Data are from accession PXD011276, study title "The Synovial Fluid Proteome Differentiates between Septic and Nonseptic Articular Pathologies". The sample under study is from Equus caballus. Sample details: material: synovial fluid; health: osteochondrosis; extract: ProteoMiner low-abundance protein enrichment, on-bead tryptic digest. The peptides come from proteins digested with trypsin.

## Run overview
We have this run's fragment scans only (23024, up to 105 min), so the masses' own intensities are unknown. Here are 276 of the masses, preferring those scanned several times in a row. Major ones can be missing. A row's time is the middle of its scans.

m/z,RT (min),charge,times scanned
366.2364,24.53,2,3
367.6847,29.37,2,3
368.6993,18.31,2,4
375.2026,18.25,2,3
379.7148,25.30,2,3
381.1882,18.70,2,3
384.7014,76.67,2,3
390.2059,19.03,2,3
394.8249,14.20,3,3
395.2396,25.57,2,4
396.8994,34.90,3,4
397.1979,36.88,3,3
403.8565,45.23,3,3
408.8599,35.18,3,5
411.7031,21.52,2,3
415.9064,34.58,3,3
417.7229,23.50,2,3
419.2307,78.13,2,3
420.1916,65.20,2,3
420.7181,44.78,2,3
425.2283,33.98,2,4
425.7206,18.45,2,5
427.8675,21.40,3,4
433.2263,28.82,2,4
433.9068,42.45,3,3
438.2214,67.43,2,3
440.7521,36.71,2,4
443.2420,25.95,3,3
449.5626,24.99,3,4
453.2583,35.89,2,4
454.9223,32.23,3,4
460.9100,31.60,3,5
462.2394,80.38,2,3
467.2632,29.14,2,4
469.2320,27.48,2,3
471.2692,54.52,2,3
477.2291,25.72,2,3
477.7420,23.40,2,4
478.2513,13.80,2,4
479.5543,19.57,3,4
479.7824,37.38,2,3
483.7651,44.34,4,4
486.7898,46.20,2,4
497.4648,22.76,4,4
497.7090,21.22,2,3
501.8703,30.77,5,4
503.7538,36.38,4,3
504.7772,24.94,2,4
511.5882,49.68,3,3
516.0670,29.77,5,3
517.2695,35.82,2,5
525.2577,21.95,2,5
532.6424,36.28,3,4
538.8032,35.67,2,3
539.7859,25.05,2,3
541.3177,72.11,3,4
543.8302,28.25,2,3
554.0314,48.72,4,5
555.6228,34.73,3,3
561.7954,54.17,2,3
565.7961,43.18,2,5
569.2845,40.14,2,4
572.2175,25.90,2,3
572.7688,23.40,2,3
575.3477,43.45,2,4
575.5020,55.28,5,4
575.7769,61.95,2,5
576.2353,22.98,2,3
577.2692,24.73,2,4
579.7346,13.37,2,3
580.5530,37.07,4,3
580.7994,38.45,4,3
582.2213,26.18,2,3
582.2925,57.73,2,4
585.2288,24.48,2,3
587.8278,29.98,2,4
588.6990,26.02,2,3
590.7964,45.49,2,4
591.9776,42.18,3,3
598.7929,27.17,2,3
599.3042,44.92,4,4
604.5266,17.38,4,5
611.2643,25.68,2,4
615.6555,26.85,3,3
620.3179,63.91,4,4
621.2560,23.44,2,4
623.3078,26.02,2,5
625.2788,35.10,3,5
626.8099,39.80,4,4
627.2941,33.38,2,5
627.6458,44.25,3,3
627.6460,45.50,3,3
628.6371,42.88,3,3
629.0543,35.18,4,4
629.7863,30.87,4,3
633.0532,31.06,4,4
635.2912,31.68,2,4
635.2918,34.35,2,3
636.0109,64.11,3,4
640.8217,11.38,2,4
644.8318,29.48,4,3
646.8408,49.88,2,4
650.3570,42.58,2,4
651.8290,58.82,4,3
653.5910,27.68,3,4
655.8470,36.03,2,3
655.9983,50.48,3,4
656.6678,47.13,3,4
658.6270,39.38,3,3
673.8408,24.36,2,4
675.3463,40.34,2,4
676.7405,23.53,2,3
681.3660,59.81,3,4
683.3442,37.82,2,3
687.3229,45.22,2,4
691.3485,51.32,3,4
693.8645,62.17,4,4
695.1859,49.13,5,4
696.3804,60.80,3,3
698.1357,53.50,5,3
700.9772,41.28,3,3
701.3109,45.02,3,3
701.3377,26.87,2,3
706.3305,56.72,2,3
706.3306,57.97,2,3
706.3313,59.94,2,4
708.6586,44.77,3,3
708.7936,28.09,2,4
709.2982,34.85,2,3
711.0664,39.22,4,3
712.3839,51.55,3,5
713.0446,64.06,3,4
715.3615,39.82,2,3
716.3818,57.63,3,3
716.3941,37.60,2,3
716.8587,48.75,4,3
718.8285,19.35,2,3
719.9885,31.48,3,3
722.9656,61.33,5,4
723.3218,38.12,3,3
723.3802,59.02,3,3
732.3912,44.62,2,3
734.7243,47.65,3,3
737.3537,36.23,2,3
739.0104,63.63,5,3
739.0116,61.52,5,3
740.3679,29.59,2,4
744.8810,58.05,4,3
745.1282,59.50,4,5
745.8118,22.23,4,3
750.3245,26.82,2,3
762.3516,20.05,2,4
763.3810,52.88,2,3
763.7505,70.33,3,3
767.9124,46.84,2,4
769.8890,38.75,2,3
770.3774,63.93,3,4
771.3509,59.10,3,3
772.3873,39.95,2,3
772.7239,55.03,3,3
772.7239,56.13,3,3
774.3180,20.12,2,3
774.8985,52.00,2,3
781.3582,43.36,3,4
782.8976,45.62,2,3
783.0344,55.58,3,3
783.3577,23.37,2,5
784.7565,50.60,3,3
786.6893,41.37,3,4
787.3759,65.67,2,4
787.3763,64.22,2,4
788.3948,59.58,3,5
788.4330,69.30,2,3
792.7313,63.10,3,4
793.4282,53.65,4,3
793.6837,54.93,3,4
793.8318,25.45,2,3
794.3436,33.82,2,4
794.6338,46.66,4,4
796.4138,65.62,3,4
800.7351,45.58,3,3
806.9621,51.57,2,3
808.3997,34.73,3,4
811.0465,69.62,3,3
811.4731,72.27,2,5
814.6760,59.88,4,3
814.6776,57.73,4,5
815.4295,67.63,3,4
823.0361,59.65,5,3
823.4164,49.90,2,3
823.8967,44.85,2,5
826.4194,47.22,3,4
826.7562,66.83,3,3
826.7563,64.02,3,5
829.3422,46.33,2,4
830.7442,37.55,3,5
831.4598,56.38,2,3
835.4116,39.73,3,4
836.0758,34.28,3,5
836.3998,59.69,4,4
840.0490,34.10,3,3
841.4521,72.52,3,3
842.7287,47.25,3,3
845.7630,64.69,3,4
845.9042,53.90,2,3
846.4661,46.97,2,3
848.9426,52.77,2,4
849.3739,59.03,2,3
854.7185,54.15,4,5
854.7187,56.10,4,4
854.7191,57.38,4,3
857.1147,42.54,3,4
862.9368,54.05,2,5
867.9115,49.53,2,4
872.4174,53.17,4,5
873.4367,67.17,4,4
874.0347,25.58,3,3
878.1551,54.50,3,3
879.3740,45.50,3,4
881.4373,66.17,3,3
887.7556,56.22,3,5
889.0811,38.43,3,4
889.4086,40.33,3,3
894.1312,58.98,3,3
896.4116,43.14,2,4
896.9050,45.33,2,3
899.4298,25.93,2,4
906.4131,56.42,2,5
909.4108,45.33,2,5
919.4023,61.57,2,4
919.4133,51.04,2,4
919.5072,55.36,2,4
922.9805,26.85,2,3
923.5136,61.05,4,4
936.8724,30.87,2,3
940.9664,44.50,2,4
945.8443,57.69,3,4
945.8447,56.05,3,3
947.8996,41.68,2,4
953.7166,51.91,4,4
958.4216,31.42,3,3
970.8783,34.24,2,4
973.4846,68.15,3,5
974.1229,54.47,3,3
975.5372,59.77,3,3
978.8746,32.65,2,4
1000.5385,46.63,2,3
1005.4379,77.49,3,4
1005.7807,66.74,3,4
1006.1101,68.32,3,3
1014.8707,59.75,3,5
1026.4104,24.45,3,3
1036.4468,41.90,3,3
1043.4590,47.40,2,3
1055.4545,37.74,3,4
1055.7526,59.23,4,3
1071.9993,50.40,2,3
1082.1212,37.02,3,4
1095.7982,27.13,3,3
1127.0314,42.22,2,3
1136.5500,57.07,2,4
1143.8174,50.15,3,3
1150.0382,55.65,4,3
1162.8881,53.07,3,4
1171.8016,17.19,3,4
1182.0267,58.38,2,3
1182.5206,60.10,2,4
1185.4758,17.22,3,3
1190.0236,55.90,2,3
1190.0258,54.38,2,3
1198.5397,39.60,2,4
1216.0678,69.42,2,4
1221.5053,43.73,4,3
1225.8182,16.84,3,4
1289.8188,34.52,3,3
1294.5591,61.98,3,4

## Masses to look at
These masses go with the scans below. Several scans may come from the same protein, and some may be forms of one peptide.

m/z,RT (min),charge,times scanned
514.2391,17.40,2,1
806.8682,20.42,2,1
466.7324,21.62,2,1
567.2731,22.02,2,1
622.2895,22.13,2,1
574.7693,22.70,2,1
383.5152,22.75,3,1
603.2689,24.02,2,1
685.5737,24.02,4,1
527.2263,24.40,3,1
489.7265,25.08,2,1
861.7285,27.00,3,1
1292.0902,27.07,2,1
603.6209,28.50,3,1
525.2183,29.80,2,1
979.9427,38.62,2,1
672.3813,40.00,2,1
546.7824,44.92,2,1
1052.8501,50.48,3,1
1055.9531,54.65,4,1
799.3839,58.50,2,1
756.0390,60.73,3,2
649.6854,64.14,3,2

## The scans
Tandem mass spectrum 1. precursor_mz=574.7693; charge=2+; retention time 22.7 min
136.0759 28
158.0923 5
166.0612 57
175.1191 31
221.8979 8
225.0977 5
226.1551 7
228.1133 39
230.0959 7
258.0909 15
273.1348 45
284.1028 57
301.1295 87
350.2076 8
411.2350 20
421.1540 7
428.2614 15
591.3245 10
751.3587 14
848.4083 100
Best hit: YHPC[+57.0215]YPGVR
Estimated confidence: 99%
Alternatives: none
Identified fragments:
Imm-Y 136.0759
y1-NH3 158.0923
y1 175.1191
int PC[+57.0215]-CO 230.0959
int PC[+57.0215] 258.0909
a2 273.1348
b2 301.1295
y4-NH3 411.2350
int PC[+57.0215]Y 421.1540
y4 428.2614
y5 591.3245
y6 751.3587
y7 848.4083

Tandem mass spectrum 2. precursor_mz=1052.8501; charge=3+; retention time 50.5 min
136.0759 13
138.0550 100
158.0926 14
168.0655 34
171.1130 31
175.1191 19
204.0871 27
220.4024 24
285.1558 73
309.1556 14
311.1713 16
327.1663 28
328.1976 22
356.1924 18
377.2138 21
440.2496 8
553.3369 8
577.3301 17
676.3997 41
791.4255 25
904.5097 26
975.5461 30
Best hit: LGNAPTQLLVTHMDSEEC[+57.0215]GQALDVTVTTR
Estimated confidence: 90%
Alternatives: none
Identified fragments:
y1-NH3 158.0926
b2 171.1130
y1 175.1191
b3 285.1558
int PTQ-H2O 309.1556
int PTQ 327.1663
a4 328.1976
b4 356.1924
y3 377.2138
int PTQL 440.2496
int PTQLL 553.3369
y5 577.3301
y6 676.3997
y7 791.4255
y8 904.5097
y9 975.5461

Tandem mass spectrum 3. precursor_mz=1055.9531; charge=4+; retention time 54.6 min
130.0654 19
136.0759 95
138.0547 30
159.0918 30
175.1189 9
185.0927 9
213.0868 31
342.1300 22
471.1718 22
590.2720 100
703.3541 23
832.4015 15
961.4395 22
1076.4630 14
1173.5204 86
Best hit: QGDVTC[+57.0215]VC[+57.0215]GVGWAGDGYIC[+57.0215]GKDVDIDSYPDEELPC[+57.0215]SAR
Estimated confidence: 60%
Alternatives: none
Identified fragments:
Imm-Y 136.0759
Imm-W 159.0918
y1 175.1189
int PD-CO 185.0927
int PD 213.0868
int PDE 342.1300
int PDEE 471.1718
y5 590.2720
y6 703.3541
y7 832.4015
y8 961.4395
y10 1173.5204

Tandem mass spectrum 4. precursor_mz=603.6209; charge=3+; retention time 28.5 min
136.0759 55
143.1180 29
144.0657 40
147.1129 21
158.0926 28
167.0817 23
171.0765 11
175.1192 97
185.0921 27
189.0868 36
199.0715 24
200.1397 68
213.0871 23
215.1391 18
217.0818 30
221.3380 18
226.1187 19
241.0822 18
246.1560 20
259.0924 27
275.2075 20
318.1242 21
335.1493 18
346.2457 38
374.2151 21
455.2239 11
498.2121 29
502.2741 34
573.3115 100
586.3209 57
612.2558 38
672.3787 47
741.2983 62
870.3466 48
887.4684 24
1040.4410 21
Best hit: DTLTSM[+15.9949]QESQVAQQAR
Estimated confidence: 99%
Alternatives: none
Identified fragments:
y1-NH3 158.0926
y1 175.1192
a2 189.0868
b2-H2O 199.0715
b2 217.0818
y2 246.1560
y3 374.2151
y4 502.2741
y5 573.3115
y6 672.3787
y8 887.4684

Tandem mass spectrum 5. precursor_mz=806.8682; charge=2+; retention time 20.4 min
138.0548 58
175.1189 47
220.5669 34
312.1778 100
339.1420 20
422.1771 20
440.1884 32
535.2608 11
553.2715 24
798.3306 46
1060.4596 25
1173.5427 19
Best hit: [+57.0215]-GSHTLYVPNC[+57.0215]DHR
Estimated confidence: 50%
Alternatives: GSH[+57.0215]TLYVPNC[+57.0215]DHR [20%]
These differ only in where the modification sits.
Identified fragments (first sequence):
y1 175.1189
y2 312.1778
b3 339.1420
b4-H2O 422.1771
b4 440.1884
b5-H2O 535.2608
b5 553.2715
y6 798.3306
y8 1060.4596
y9 1173.5427

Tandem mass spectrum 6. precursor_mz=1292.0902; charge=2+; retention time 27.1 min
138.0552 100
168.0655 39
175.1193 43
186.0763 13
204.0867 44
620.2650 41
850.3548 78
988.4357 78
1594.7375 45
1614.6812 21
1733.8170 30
Best hit: NPGTSTTPGRPNPGGVQDTEMGPC[+57.0215]R
Estimated confidence: 60%
Alternatives: none
Identified fragments:
y1 175.1193
y5 620.2650
y7 850.3548
b18 1733.8170

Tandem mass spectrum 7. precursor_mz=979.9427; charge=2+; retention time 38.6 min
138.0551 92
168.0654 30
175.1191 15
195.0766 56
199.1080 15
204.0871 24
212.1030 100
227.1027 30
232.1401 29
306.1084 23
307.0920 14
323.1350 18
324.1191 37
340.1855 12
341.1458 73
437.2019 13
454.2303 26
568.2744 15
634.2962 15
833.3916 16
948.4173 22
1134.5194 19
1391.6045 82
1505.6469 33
Best hit: NPELNPC[+57.0215]SVN[+0.9840]AQC[+57.0215]IEGR
Estimated confidence: 98%
Alternatives: none
Identified fragments:
y1 175.1191
b2-NH3 195.0766
int PE-CO 199.1080
b2 212.1030
int PE 227.1027
y2 232.1401
b3-H2O 323.1350
b3-NH3 324.1191
int PEL 340.1855
b3 341.1458
b4-NH3 437.2019
b4 454.2303
b5 568.2744
y5 634.2962
y7 833.3916
y8 948.4173
y10 1134.5194
y12 1391.6045
y13 1505.6469

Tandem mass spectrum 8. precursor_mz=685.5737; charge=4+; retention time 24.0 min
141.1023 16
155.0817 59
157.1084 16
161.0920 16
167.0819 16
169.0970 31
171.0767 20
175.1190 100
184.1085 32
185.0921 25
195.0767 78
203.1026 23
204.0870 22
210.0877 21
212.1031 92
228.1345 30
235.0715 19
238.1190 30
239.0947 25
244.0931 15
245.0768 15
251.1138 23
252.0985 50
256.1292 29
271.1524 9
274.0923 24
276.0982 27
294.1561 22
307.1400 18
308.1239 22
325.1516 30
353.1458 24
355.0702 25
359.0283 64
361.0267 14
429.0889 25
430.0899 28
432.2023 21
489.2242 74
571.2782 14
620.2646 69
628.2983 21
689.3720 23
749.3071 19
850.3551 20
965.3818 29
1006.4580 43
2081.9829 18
Best hit: RNPGTSTTPGRPNPGGVQDTEMGPC[+57.0215]R
Estimated confidence: 90%
Alternatives: none
Identified fragments:
y1-H2O 157.1084
y1 175.1190
int PGG 212.1031
int PGT-H2O 238.1190
int PGT 256.1292
b2 271.1524
y3 432.2023
y4 489.2242
y5 620.2646
y6 749.3071
y7 850.3551
y8 965.3818

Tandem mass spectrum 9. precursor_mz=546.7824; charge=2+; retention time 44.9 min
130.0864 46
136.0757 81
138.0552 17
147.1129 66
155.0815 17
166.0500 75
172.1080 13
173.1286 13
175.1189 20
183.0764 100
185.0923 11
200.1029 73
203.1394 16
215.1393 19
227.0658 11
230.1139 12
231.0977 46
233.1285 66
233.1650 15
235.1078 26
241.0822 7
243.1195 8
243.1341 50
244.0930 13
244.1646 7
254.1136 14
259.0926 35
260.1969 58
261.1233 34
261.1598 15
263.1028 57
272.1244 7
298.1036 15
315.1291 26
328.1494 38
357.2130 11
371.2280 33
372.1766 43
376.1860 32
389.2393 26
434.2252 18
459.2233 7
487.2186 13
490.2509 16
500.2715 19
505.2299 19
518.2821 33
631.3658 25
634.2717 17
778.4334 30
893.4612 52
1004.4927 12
Best hit: AQDFLEELK
Estimated confidence: 99%
Alternatives: none
Identified fragments:
y1-NH3 130.0864
y1 147.1129
a2 172.1080
b2-NH3 183.0764
b2 200.1029
int LE-CO 215.1393
int EE-CO 231.0977
int FL-CO 233.1650
int DF-CO 235.1078
int EE-H2O 241.0822
int LE 243.1341
int QD 244.0930
int EE 259.0926
y2 260.1969
int FL 261.1598
int DF 263.1028
b3-NH3 298.1036
b3 315.1291
y3-H2O 371.2280
int LEE 372.1766
int DFL 376.1860
y3 389.2393
y4-H2O 500.2715
int DFLE 505.2299
y4 518.2821
y5 631.3658
y6 778.4334
y7 893.4612
y8-NH3 1004.4927

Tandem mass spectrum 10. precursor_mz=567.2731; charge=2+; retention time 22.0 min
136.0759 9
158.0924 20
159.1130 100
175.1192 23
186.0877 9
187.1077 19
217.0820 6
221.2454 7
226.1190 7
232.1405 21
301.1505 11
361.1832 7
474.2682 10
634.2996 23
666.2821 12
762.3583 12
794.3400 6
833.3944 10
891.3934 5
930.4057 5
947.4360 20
Relative to scan 7, this peptide measures about 825.34 Da lighter. The peaks in common include that scan's y1, y2, y5 and y7.
Best hit: SVNAQC[+57.0215]IEGR
Estimated confidence: 99%
Alternatives: none
Identified fragments:
y1-NH3 158.0924
a2 159.1130
y1 175.1192
int NA 186.0877
b2 187.1077
y2 232.1405
b3 301.1505
y3 361.1832
y4 474.2682
y5 634.2996
y6 762.3583
y7 833.3944
y8-NH3 930.4057
y8 947.4360

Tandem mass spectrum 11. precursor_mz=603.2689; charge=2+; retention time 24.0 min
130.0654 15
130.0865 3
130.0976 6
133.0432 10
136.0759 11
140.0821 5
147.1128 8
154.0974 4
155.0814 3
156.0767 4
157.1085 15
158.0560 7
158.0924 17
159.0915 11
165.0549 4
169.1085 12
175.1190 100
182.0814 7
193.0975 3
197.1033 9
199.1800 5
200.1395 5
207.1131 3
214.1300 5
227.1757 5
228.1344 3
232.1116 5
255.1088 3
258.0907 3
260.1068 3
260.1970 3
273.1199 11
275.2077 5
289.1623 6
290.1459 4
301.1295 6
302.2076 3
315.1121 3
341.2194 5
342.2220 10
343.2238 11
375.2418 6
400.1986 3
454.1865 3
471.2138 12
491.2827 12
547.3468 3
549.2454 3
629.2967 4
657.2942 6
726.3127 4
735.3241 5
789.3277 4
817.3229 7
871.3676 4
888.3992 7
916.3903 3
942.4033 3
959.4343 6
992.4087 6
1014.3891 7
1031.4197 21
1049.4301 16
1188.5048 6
Best hit: RGPC[+57.0215]WC[+57.0215]VDR
Estimated confidence: 99%
Alternatives: none
Identified fragments:
Imm-C(cam) 133.0432
int GP 155.0814
y1-H2O 157.1085
y1-NH3 158.0924
Imm-W 159.0915
y1 175.1190
b2-NH3 197.1033
b2 214.1300
int C[+57.0215]V-CO 232.1116
int PC[+57.0215] 258.0907
int C[+57.0215]V 260.1068
y2-NH3 273.1199
y2 290.1459
int GPC[+57.0215] 315.1121
b4-NH3 454.1865
b4 471.2138
y4 549.2454
a5 629.2967
b5 657.2942
y5 735.3241
a6 789.3277
b6 817.3229
a7 888.3992
b7 916.3903
y7 992.4087
b8-NH3 1014.3891
b8 1031.4197
y8 1049.4301

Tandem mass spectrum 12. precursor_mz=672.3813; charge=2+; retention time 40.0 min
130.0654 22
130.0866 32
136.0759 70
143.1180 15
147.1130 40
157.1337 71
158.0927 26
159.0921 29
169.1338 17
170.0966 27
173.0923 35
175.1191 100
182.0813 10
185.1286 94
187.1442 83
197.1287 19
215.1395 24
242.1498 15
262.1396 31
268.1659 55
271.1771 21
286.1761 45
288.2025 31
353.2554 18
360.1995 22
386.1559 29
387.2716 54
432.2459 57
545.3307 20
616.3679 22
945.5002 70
Best hit: LATLGGSQALGLDK
Estimated confidence: 99%
Alternatives: none
Identified fragments:
y1-NH3 130.0866
y1 147.1130
a2 157.1337
int AT 173.0923
b2 185.1286
int TL-CO 187.1442
int TL-H2O 197.1287
int TL 215.1395
int ALG 242.1498
y2 262.1396
b3-H2O 268.1659
b3 286.1761
y4 432.2459
y5 545.3307
y6 616.3679
y10 945.5002

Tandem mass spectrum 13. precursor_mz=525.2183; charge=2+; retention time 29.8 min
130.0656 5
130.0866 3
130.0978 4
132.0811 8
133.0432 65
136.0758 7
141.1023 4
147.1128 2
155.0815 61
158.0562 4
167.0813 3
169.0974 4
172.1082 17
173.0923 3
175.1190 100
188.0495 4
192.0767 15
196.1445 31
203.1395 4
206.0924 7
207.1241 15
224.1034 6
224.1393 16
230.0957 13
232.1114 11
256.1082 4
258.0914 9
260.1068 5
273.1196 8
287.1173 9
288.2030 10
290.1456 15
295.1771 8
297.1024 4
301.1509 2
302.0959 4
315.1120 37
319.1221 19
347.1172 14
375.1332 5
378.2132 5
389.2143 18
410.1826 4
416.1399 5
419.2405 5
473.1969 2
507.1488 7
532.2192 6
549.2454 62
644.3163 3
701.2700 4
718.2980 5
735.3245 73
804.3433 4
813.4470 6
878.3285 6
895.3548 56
Relative to scan 11, the neutral mass is about 156.10 Da lighter. Shared peaks include scan 11's y1, y2, y4 and y5. Moved by the same mass: scan 11's b4 to 315.1120 (b3 here).
Best hit: GPC[+57.0215]WC[+57.0215]VDR
Estimated confidence: 99%
Alternatives: none
Identified fragments:
Imm-C(cam) 133.0432
b2 155.0815
y1 175.1190
int PC[+57.0215]-CO 230.0957
int C[+57.0215]V-CO 232.1114
int PC[+57.0215] 258.0914
int C[+57.0215]V 260.1068
y2-NH3 273.1196
a3 287.1173
y2 290.1456
b3-H2O 297.1024
b3 315.1120
int C[+57.0215]W-CO 319.1221
int C[+57.0215]W 347.1172
int C[+57.0215]VD 375.1332
y3 389.2143
int C[+57.0215]WC[+57.0215] 507.1488
y4-NH3 532.2192
y4 549.2454
y5-NH3 718.2980
y5 735.3245
y6-NH3 878.3285
y6 895.3548

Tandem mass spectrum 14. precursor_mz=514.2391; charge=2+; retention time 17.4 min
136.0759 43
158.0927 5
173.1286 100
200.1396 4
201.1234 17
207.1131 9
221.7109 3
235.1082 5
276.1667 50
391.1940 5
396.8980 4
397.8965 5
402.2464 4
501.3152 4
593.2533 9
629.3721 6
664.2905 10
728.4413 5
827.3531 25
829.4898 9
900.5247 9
Best hit: TVYASDDTR
Estimated confidence: 99%
Alternatives: none
Identified fragments:
Imm-Y 136.0759
y1-NH3 158.0927
a2 173.1286
b2 201.1234
int YA-CO 207.1131
int YA 235.1082
y2 276.1667
y3 391.1940
y5 593.2533
y6 664.2905
y7 827.3531
Apparently also in the isolation window: KATVQVVAGR, charge 2, m/z 514.82; its peaks: b2 200.1396, y4 402.2464, y5 501.3152, y6 629.3721, y7 728.4413, y8 829.4898, y9 900.5247

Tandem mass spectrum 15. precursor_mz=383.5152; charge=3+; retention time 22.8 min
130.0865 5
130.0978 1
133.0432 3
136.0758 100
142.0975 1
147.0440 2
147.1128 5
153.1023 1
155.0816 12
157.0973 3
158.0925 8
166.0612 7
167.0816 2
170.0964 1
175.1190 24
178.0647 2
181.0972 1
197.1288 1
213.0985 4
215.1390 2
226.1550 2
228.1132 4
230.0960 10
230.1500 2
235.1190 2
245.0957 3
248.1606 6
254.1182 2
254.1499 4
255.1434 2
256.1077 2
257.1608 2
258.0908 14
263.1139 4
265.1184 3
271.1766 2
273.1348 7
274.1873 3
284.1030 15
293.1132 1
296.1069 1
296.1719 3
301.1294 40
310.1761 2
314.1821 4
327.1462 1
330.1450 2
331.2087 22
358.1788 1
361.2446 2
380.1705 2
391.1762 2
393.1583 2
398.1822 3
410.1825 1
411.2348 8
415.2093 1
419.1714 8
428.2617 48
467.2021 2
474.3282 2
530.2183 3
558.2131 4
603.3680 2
Same neutral mass as scan 1, at another charge and at about the same time. The peaks in common include scan 1's b2, y1 and y4.
Best hit: YHPC[+57.0215]YPGVR
Estimated confidence: 99%
Alternatives: none
Identified fragments:
Imm-C(cam) 133.0432
Imm-Y 136.0758
int PG 155.0816
int GV 157.0973
y1-NH3 158.0925
y1 175.1190
int PC[+57.0215]-CO 230.0960
int HP 235.1190
int PGV 254.1499
y2-NH3 257.1608
int PC[+57.0215] 258.0908
a2 273.1348
y2 274.1873
b2 301.1294
y3-NH3 314.1821
y3 331.2087
b3-H2O 380.1705
b3 398.1822
y4-NH3 411.2348
y4 428.2617
a4 530.2183
b4 558.2131

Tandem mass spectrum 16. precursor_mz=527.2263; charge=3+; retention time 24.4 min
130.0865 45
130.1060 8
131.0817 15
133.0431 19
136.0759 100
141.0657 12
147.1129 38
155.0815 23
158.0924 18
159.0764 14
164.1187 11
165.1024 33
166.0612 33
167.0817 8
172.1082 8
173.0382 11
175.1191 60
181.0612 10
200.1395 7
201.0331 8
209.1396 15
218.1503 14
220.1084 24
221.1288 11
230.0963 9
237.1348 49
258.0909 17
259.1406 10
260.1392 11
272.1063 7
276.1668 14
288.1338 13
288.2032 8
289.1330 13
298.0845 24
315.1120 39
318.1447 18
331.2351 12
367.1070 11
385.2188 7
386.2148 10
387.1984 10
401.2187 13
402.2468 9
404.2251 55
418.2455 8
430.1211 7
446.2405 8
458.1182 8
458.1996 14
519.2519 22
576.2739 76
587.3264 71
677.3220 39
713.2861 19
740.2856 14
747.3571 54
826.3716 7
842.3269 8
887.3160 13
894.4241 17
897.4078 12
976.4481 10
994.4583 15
Best hit: C[+39.9949]GPC[+57.0215]KPGYTGDQTR
Estimated confidence: 75%
Alternatives: none
Identified fragments:
Imm-C(cam) 133.0431
Imm-Y 136.0759
y1-NH3 158.0924
a2 173.0382
y1 175.1191
b2 201.0331
y2-NH3 259.1406
y2 276.1668
b3 298.0845
int GPC[+57.0215] 315.1120
int PGY 318.1447
y3-H2O 386.2148
y3-NH3 387.1984
y3 404.2251
a4 430.1211
int KPGY 446.2405
b4 458.1182
y4 519.2519
y5 576.2739
y6 677.3220
b7 740.2856
y8 897.4078
y9-H2O 976.4481
y9 994.4583

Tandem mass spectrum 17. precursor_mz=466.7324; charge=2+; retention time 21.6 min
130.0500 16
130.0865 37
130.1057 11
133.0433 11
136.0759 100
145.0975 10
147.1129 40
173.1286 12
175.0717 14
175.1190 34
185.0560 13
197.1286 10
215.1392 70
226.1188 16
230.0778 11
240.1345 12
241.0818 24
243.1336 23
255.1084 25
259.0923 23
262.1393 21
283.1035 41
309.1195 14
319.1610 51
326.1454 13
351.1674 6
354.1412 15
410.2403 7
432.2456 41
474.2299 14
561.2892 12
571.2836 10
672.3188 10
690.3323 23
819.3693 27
Best hit: LEELDADK
Estimated confidence: 85%
Alternatives: none
Identified fragments:
y1-NH3 130.0865
y1 147.1129
a2 215.1392
b2 243.1336
y2 262.1393
y5 561.2892
y6-H2O 672.3188
y6 690.3323
y7 819.3693

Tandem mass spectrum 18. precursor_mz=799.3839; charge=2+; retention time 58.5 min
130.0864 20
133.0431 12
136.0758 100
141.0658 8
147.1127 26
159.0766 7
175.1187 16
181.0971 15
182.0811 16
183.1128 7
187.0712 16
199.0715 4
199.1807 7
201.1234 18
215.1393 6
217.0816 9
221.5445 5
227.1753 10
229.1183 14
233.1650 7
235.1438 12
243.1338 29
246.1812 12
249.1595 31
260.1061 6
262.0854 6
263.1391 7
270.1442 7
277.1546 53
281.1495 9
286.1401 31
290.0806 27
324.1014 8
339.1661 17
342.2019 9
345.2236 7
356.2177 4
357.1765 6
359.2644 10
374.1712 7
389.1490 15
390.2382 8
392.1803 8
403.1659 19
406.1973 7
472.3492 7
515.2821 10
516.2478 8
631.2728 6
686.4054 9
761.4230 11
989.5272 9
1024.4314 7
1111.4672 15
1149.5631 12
Best hit: ADVYC[+57.0215]EVC[+57.0215]ELLVK
Estimated confidence: 99%
Alternatives: none
Identified fragments:
y1-NH3 130.0864
Imm-C(cam) 133.0431
Imm-Y 136.0758
y1 147.1127
a2 159.0766
b2 187.0712
y2 246.1812
b3 286.1401
int ELL 356.2177
y3 359.2644
int C[+57.0215]EV 389.1490
int C[+57.0215]EL 403.1659
y4 472.3492
int C[+57.0215]ELL 516.2478
y6 761.4230
y8 989.5272
y9 1149.5631

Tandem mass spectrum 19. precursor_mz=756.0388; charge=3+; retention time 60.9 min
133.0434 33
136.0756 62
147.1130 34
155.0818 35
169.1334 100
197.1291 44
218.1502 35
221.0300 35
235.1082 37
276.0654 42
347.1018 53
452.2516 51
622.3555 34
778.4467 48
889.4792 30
Best hit: C[+57.0215]DAC[+57.0215]PVGFSGPVLQGVGISFAK
Estimated confidence: 90%
Alternatives: none
Identified fragments:
a1 133.0434
y1 147.1130
int GP 155.0818
int PV-CO 169.1334
int PV 197.1291
y2 218.1502
int FS 235.1082
b2 276.0654
b3 347.1018
y4 452.2516
y6 622.3555
y8 778.4467
y9-NH3 889.4792

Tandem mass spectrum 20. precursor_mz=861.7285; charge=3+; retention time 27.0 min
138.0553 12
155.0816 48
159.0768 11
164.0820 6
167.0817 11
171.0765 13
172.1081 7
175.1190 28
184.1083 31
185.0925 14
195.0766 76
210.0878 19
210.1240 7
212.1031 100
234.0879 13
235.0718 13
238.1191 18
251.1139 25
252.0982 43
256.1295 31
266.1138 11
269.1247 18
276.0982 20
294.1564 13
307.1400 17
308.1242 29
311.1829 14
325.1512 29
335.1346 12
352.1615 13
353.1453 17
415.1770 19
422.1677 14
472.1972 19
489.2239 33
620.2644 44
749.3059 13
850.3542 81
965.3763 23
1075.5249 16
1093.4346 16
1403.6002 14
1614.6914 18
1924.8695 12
Relative to scan 8, the neutral mass is about 156.10 Da lighter. Recurring here: scan 8's y1, y4, y5, y6, y7 and y8.
Best hit: NPGTSTTPGRPNPGGVQDTEMGPC[+57.0215]R
Estimated confidence: 99%
Alternatives: none
Identified fragments:
int PG 155.0816
int GT 159.0768
y1 175.1190
a2 184.1083
b2-NH3 195.0766
b2 212.1031
int PGT-H2O 238.1191
b3-H2O 251.1139
b3-NH3 252.0982
int PGT 256.1295
b3 269.1247
int PGR 311.1829
b4-H2O 352.1615
b4-NH3 353.1453
y3-NH3 415.1770
y4-NH3 472.1972
y4 489.2239
y5 620.2644
y6 749.3059
y7 850.3542
y8 965.3763
y9 1093.4346
y13 1403.6002
y15 1614.6914
y18 1924.8695

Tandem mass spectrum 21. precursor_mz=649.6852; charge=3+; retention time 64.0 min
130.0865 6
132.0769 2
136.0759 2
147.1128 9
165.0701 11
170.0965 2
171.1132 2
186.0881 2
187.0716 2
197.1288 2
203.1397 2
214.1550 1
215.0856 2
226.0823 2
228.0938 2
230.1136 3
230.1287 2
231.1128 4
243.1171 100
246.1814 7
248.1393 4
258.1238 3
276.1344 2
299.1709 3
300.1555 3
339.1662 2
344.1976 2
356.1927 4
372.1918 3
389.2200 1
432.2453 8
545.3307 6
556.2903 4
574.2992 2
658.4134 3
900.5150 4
Best hit: QFLGQMTQLNQLLGEVK
Estimated confidence: 99%
Alternatives: none
Identified fragments:
y1-NH3 130.0865
y1 147.1128
y2 246.1814
a2 248.1393
b2-H2O 258.1238
b2 276.1344
int LGQ 299.1709
int LGE 300.1555
int QLN 356.1927
b3-NH3 372.1918
b3 389.2200
y4 432.2453
y5 545.3307
b5-H2O 556.2903
b5 574.2992
y6 658.4134
y8 900.5150

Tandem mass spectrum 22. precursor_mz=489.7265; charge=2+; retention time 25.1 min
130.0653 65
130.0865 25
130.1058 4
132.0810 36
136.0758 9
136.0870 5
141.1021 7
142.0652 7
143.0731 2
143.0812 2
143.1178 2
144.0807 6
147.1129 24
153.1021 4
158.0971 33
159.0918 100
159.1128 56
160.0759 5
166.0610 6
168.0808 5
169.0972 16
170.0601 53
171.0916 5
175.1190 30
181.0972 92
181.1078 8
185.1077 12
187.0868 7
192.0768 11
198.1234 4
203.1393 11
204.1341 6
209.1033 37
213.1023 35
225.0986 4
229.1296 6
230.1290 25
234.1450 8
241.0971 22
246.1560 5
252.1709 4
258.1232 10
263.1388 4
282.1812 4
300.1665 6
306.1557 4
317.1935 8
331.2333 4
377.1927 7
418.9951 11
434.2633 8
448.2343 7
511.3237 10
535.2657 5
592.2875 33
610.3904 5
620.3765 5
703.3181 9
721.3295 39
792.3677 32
Best hit: WAEGSMAAR
Estimated confidence: 99%
Alternatives: none
Identified fragments:
Imm-W 159.0918
y1 175.1190
y2-NH3 229.1296
a2 230.1290
y2 246.1560
b2 258.1232
y3-NH3 300.1665
y3 317.1935
y4 448.2343
y5 535.2657
y6 592.2875
y7-H2O 703.3181
y7 721.3295
y8 792.3677

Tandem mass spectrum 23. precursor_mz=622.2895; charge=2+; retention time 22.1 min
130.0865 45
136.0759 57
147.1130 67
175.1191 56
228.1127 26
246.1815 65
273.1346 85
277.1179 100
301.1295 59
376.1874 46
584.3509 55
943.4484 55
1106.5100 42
Best hit: HYDEDAAIGPR
Estimated confidence: 90%
Alternatives: none
Identified fragments:
Imm-Y 136.0759
y1 175.1191
a2 273.1346
b2 301.1295
y6 584.3509
y9 943.4484
y10 1106.5100

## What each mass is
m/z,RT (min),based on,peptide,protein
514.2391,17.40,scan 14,TVYASDDTR,CDH1
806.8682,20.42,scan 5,[+57.0215]-GSHTLYVPNC[+57.0215]DHR (only a guess),"IGFBP6, if the peptide is right"
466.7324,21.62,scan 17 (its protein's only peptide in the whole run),LEELDADK,ABCF2 (rests on one peptide)
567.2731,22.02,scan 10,SVNAQC[+57.0215]IEGR,THBS4
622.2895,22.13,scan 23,HYDEDAAIGPR,ECRG4 augurin (A0A9L0SGK4)
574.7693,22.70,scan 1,YHPC[+57.0215]YPGVR,THBS4
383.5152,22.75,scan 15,YHPC[+57.0215]YPGVR,THBS4
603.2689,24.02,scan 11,RGPC[+57.0215]WC[+57.0215]VDR,IGFBP6
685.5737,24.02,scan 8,RNPGTSTTPGRPNPGGVQDTEMGPC[+57.0215]R,IGFBP6
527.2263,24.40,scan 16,C[+39.9949]GPC[+57.0215]KPGYTGDQTR (uncertain),"THBS4, if the peptide is right"
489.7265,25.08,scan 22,WAEGSMAAR,PROZ
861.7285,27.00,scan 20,NPGTSTTPGRPNPGGVQDTEMGPC[+57.0215]R,IGFBP6
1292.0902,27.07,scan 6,NPGTSTTPGRPNPGGVQDTEMGPC[+57.0215]R (uncertain),"IGFBP6, if the peptide is right"
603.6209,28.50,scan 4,DTLTSM[+15.9949]QESQVAQQAR,APOC3
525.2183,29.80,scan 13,GPC[+57.0215]WC[+57.0215]VDR,IGFBP6
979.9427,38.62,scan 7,NPELNPC[+57.0215]SVN[+0.9840]AQC[+57.0215]IEGR,THBS4
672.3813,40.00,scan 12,LATLGGSQALGLDK,GDA
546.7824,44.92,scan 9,AQDFLEELK,THBS4
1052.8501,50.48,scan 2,LGNAPTQLLVTHMDSEEC[+57.0215]GQALDVTVTTR,PROZ
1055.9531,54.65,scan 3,QGDVTC[+57.0215]VC[+57.0215]GVGWAGDGYIC[+57.0215]GKDVDIDSYPDEELPC[+57.0215]SAR (uncertain),"THBS4, if the peptide is right"
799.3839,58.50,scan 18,ADVYC[+57.0215]EVC[+57.0215]ELLVK,PSAP
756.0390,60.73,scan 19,C[+57.0215]DAC[+57.0215]PVGFSGPVLQGVGISFAK,THBS4
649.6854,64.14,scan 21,QFLGQMTQLNQLLGEVK,THBS4

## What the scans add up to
- Scans 1, 7, 9, 10, 15, 19 and 21: 6 peptides of Thrombospondin-4 (THBS4, F7E0P3). These scans cover residues 179-187, 222-238, 332-340, 350-371 and 426-442 of its 961 residues. Scans 3 and 16 may belong here too.
- Scans 2 and 22: 2 peptides of Vitamin K-dependent protein Z (PROZ, F6SR87). These scans cover residues 315-343 and 357-365 of its 415 residues.
- Scans 8, 11, 13 and 20: 4 peptides of Insulin-like growth factor-binding protein 6 (IGFBP6, A0A9L0RQ35). These scans cover residues 166-191 and 236-244 of its 267 residues. Scans 5 and 6 may belong here too.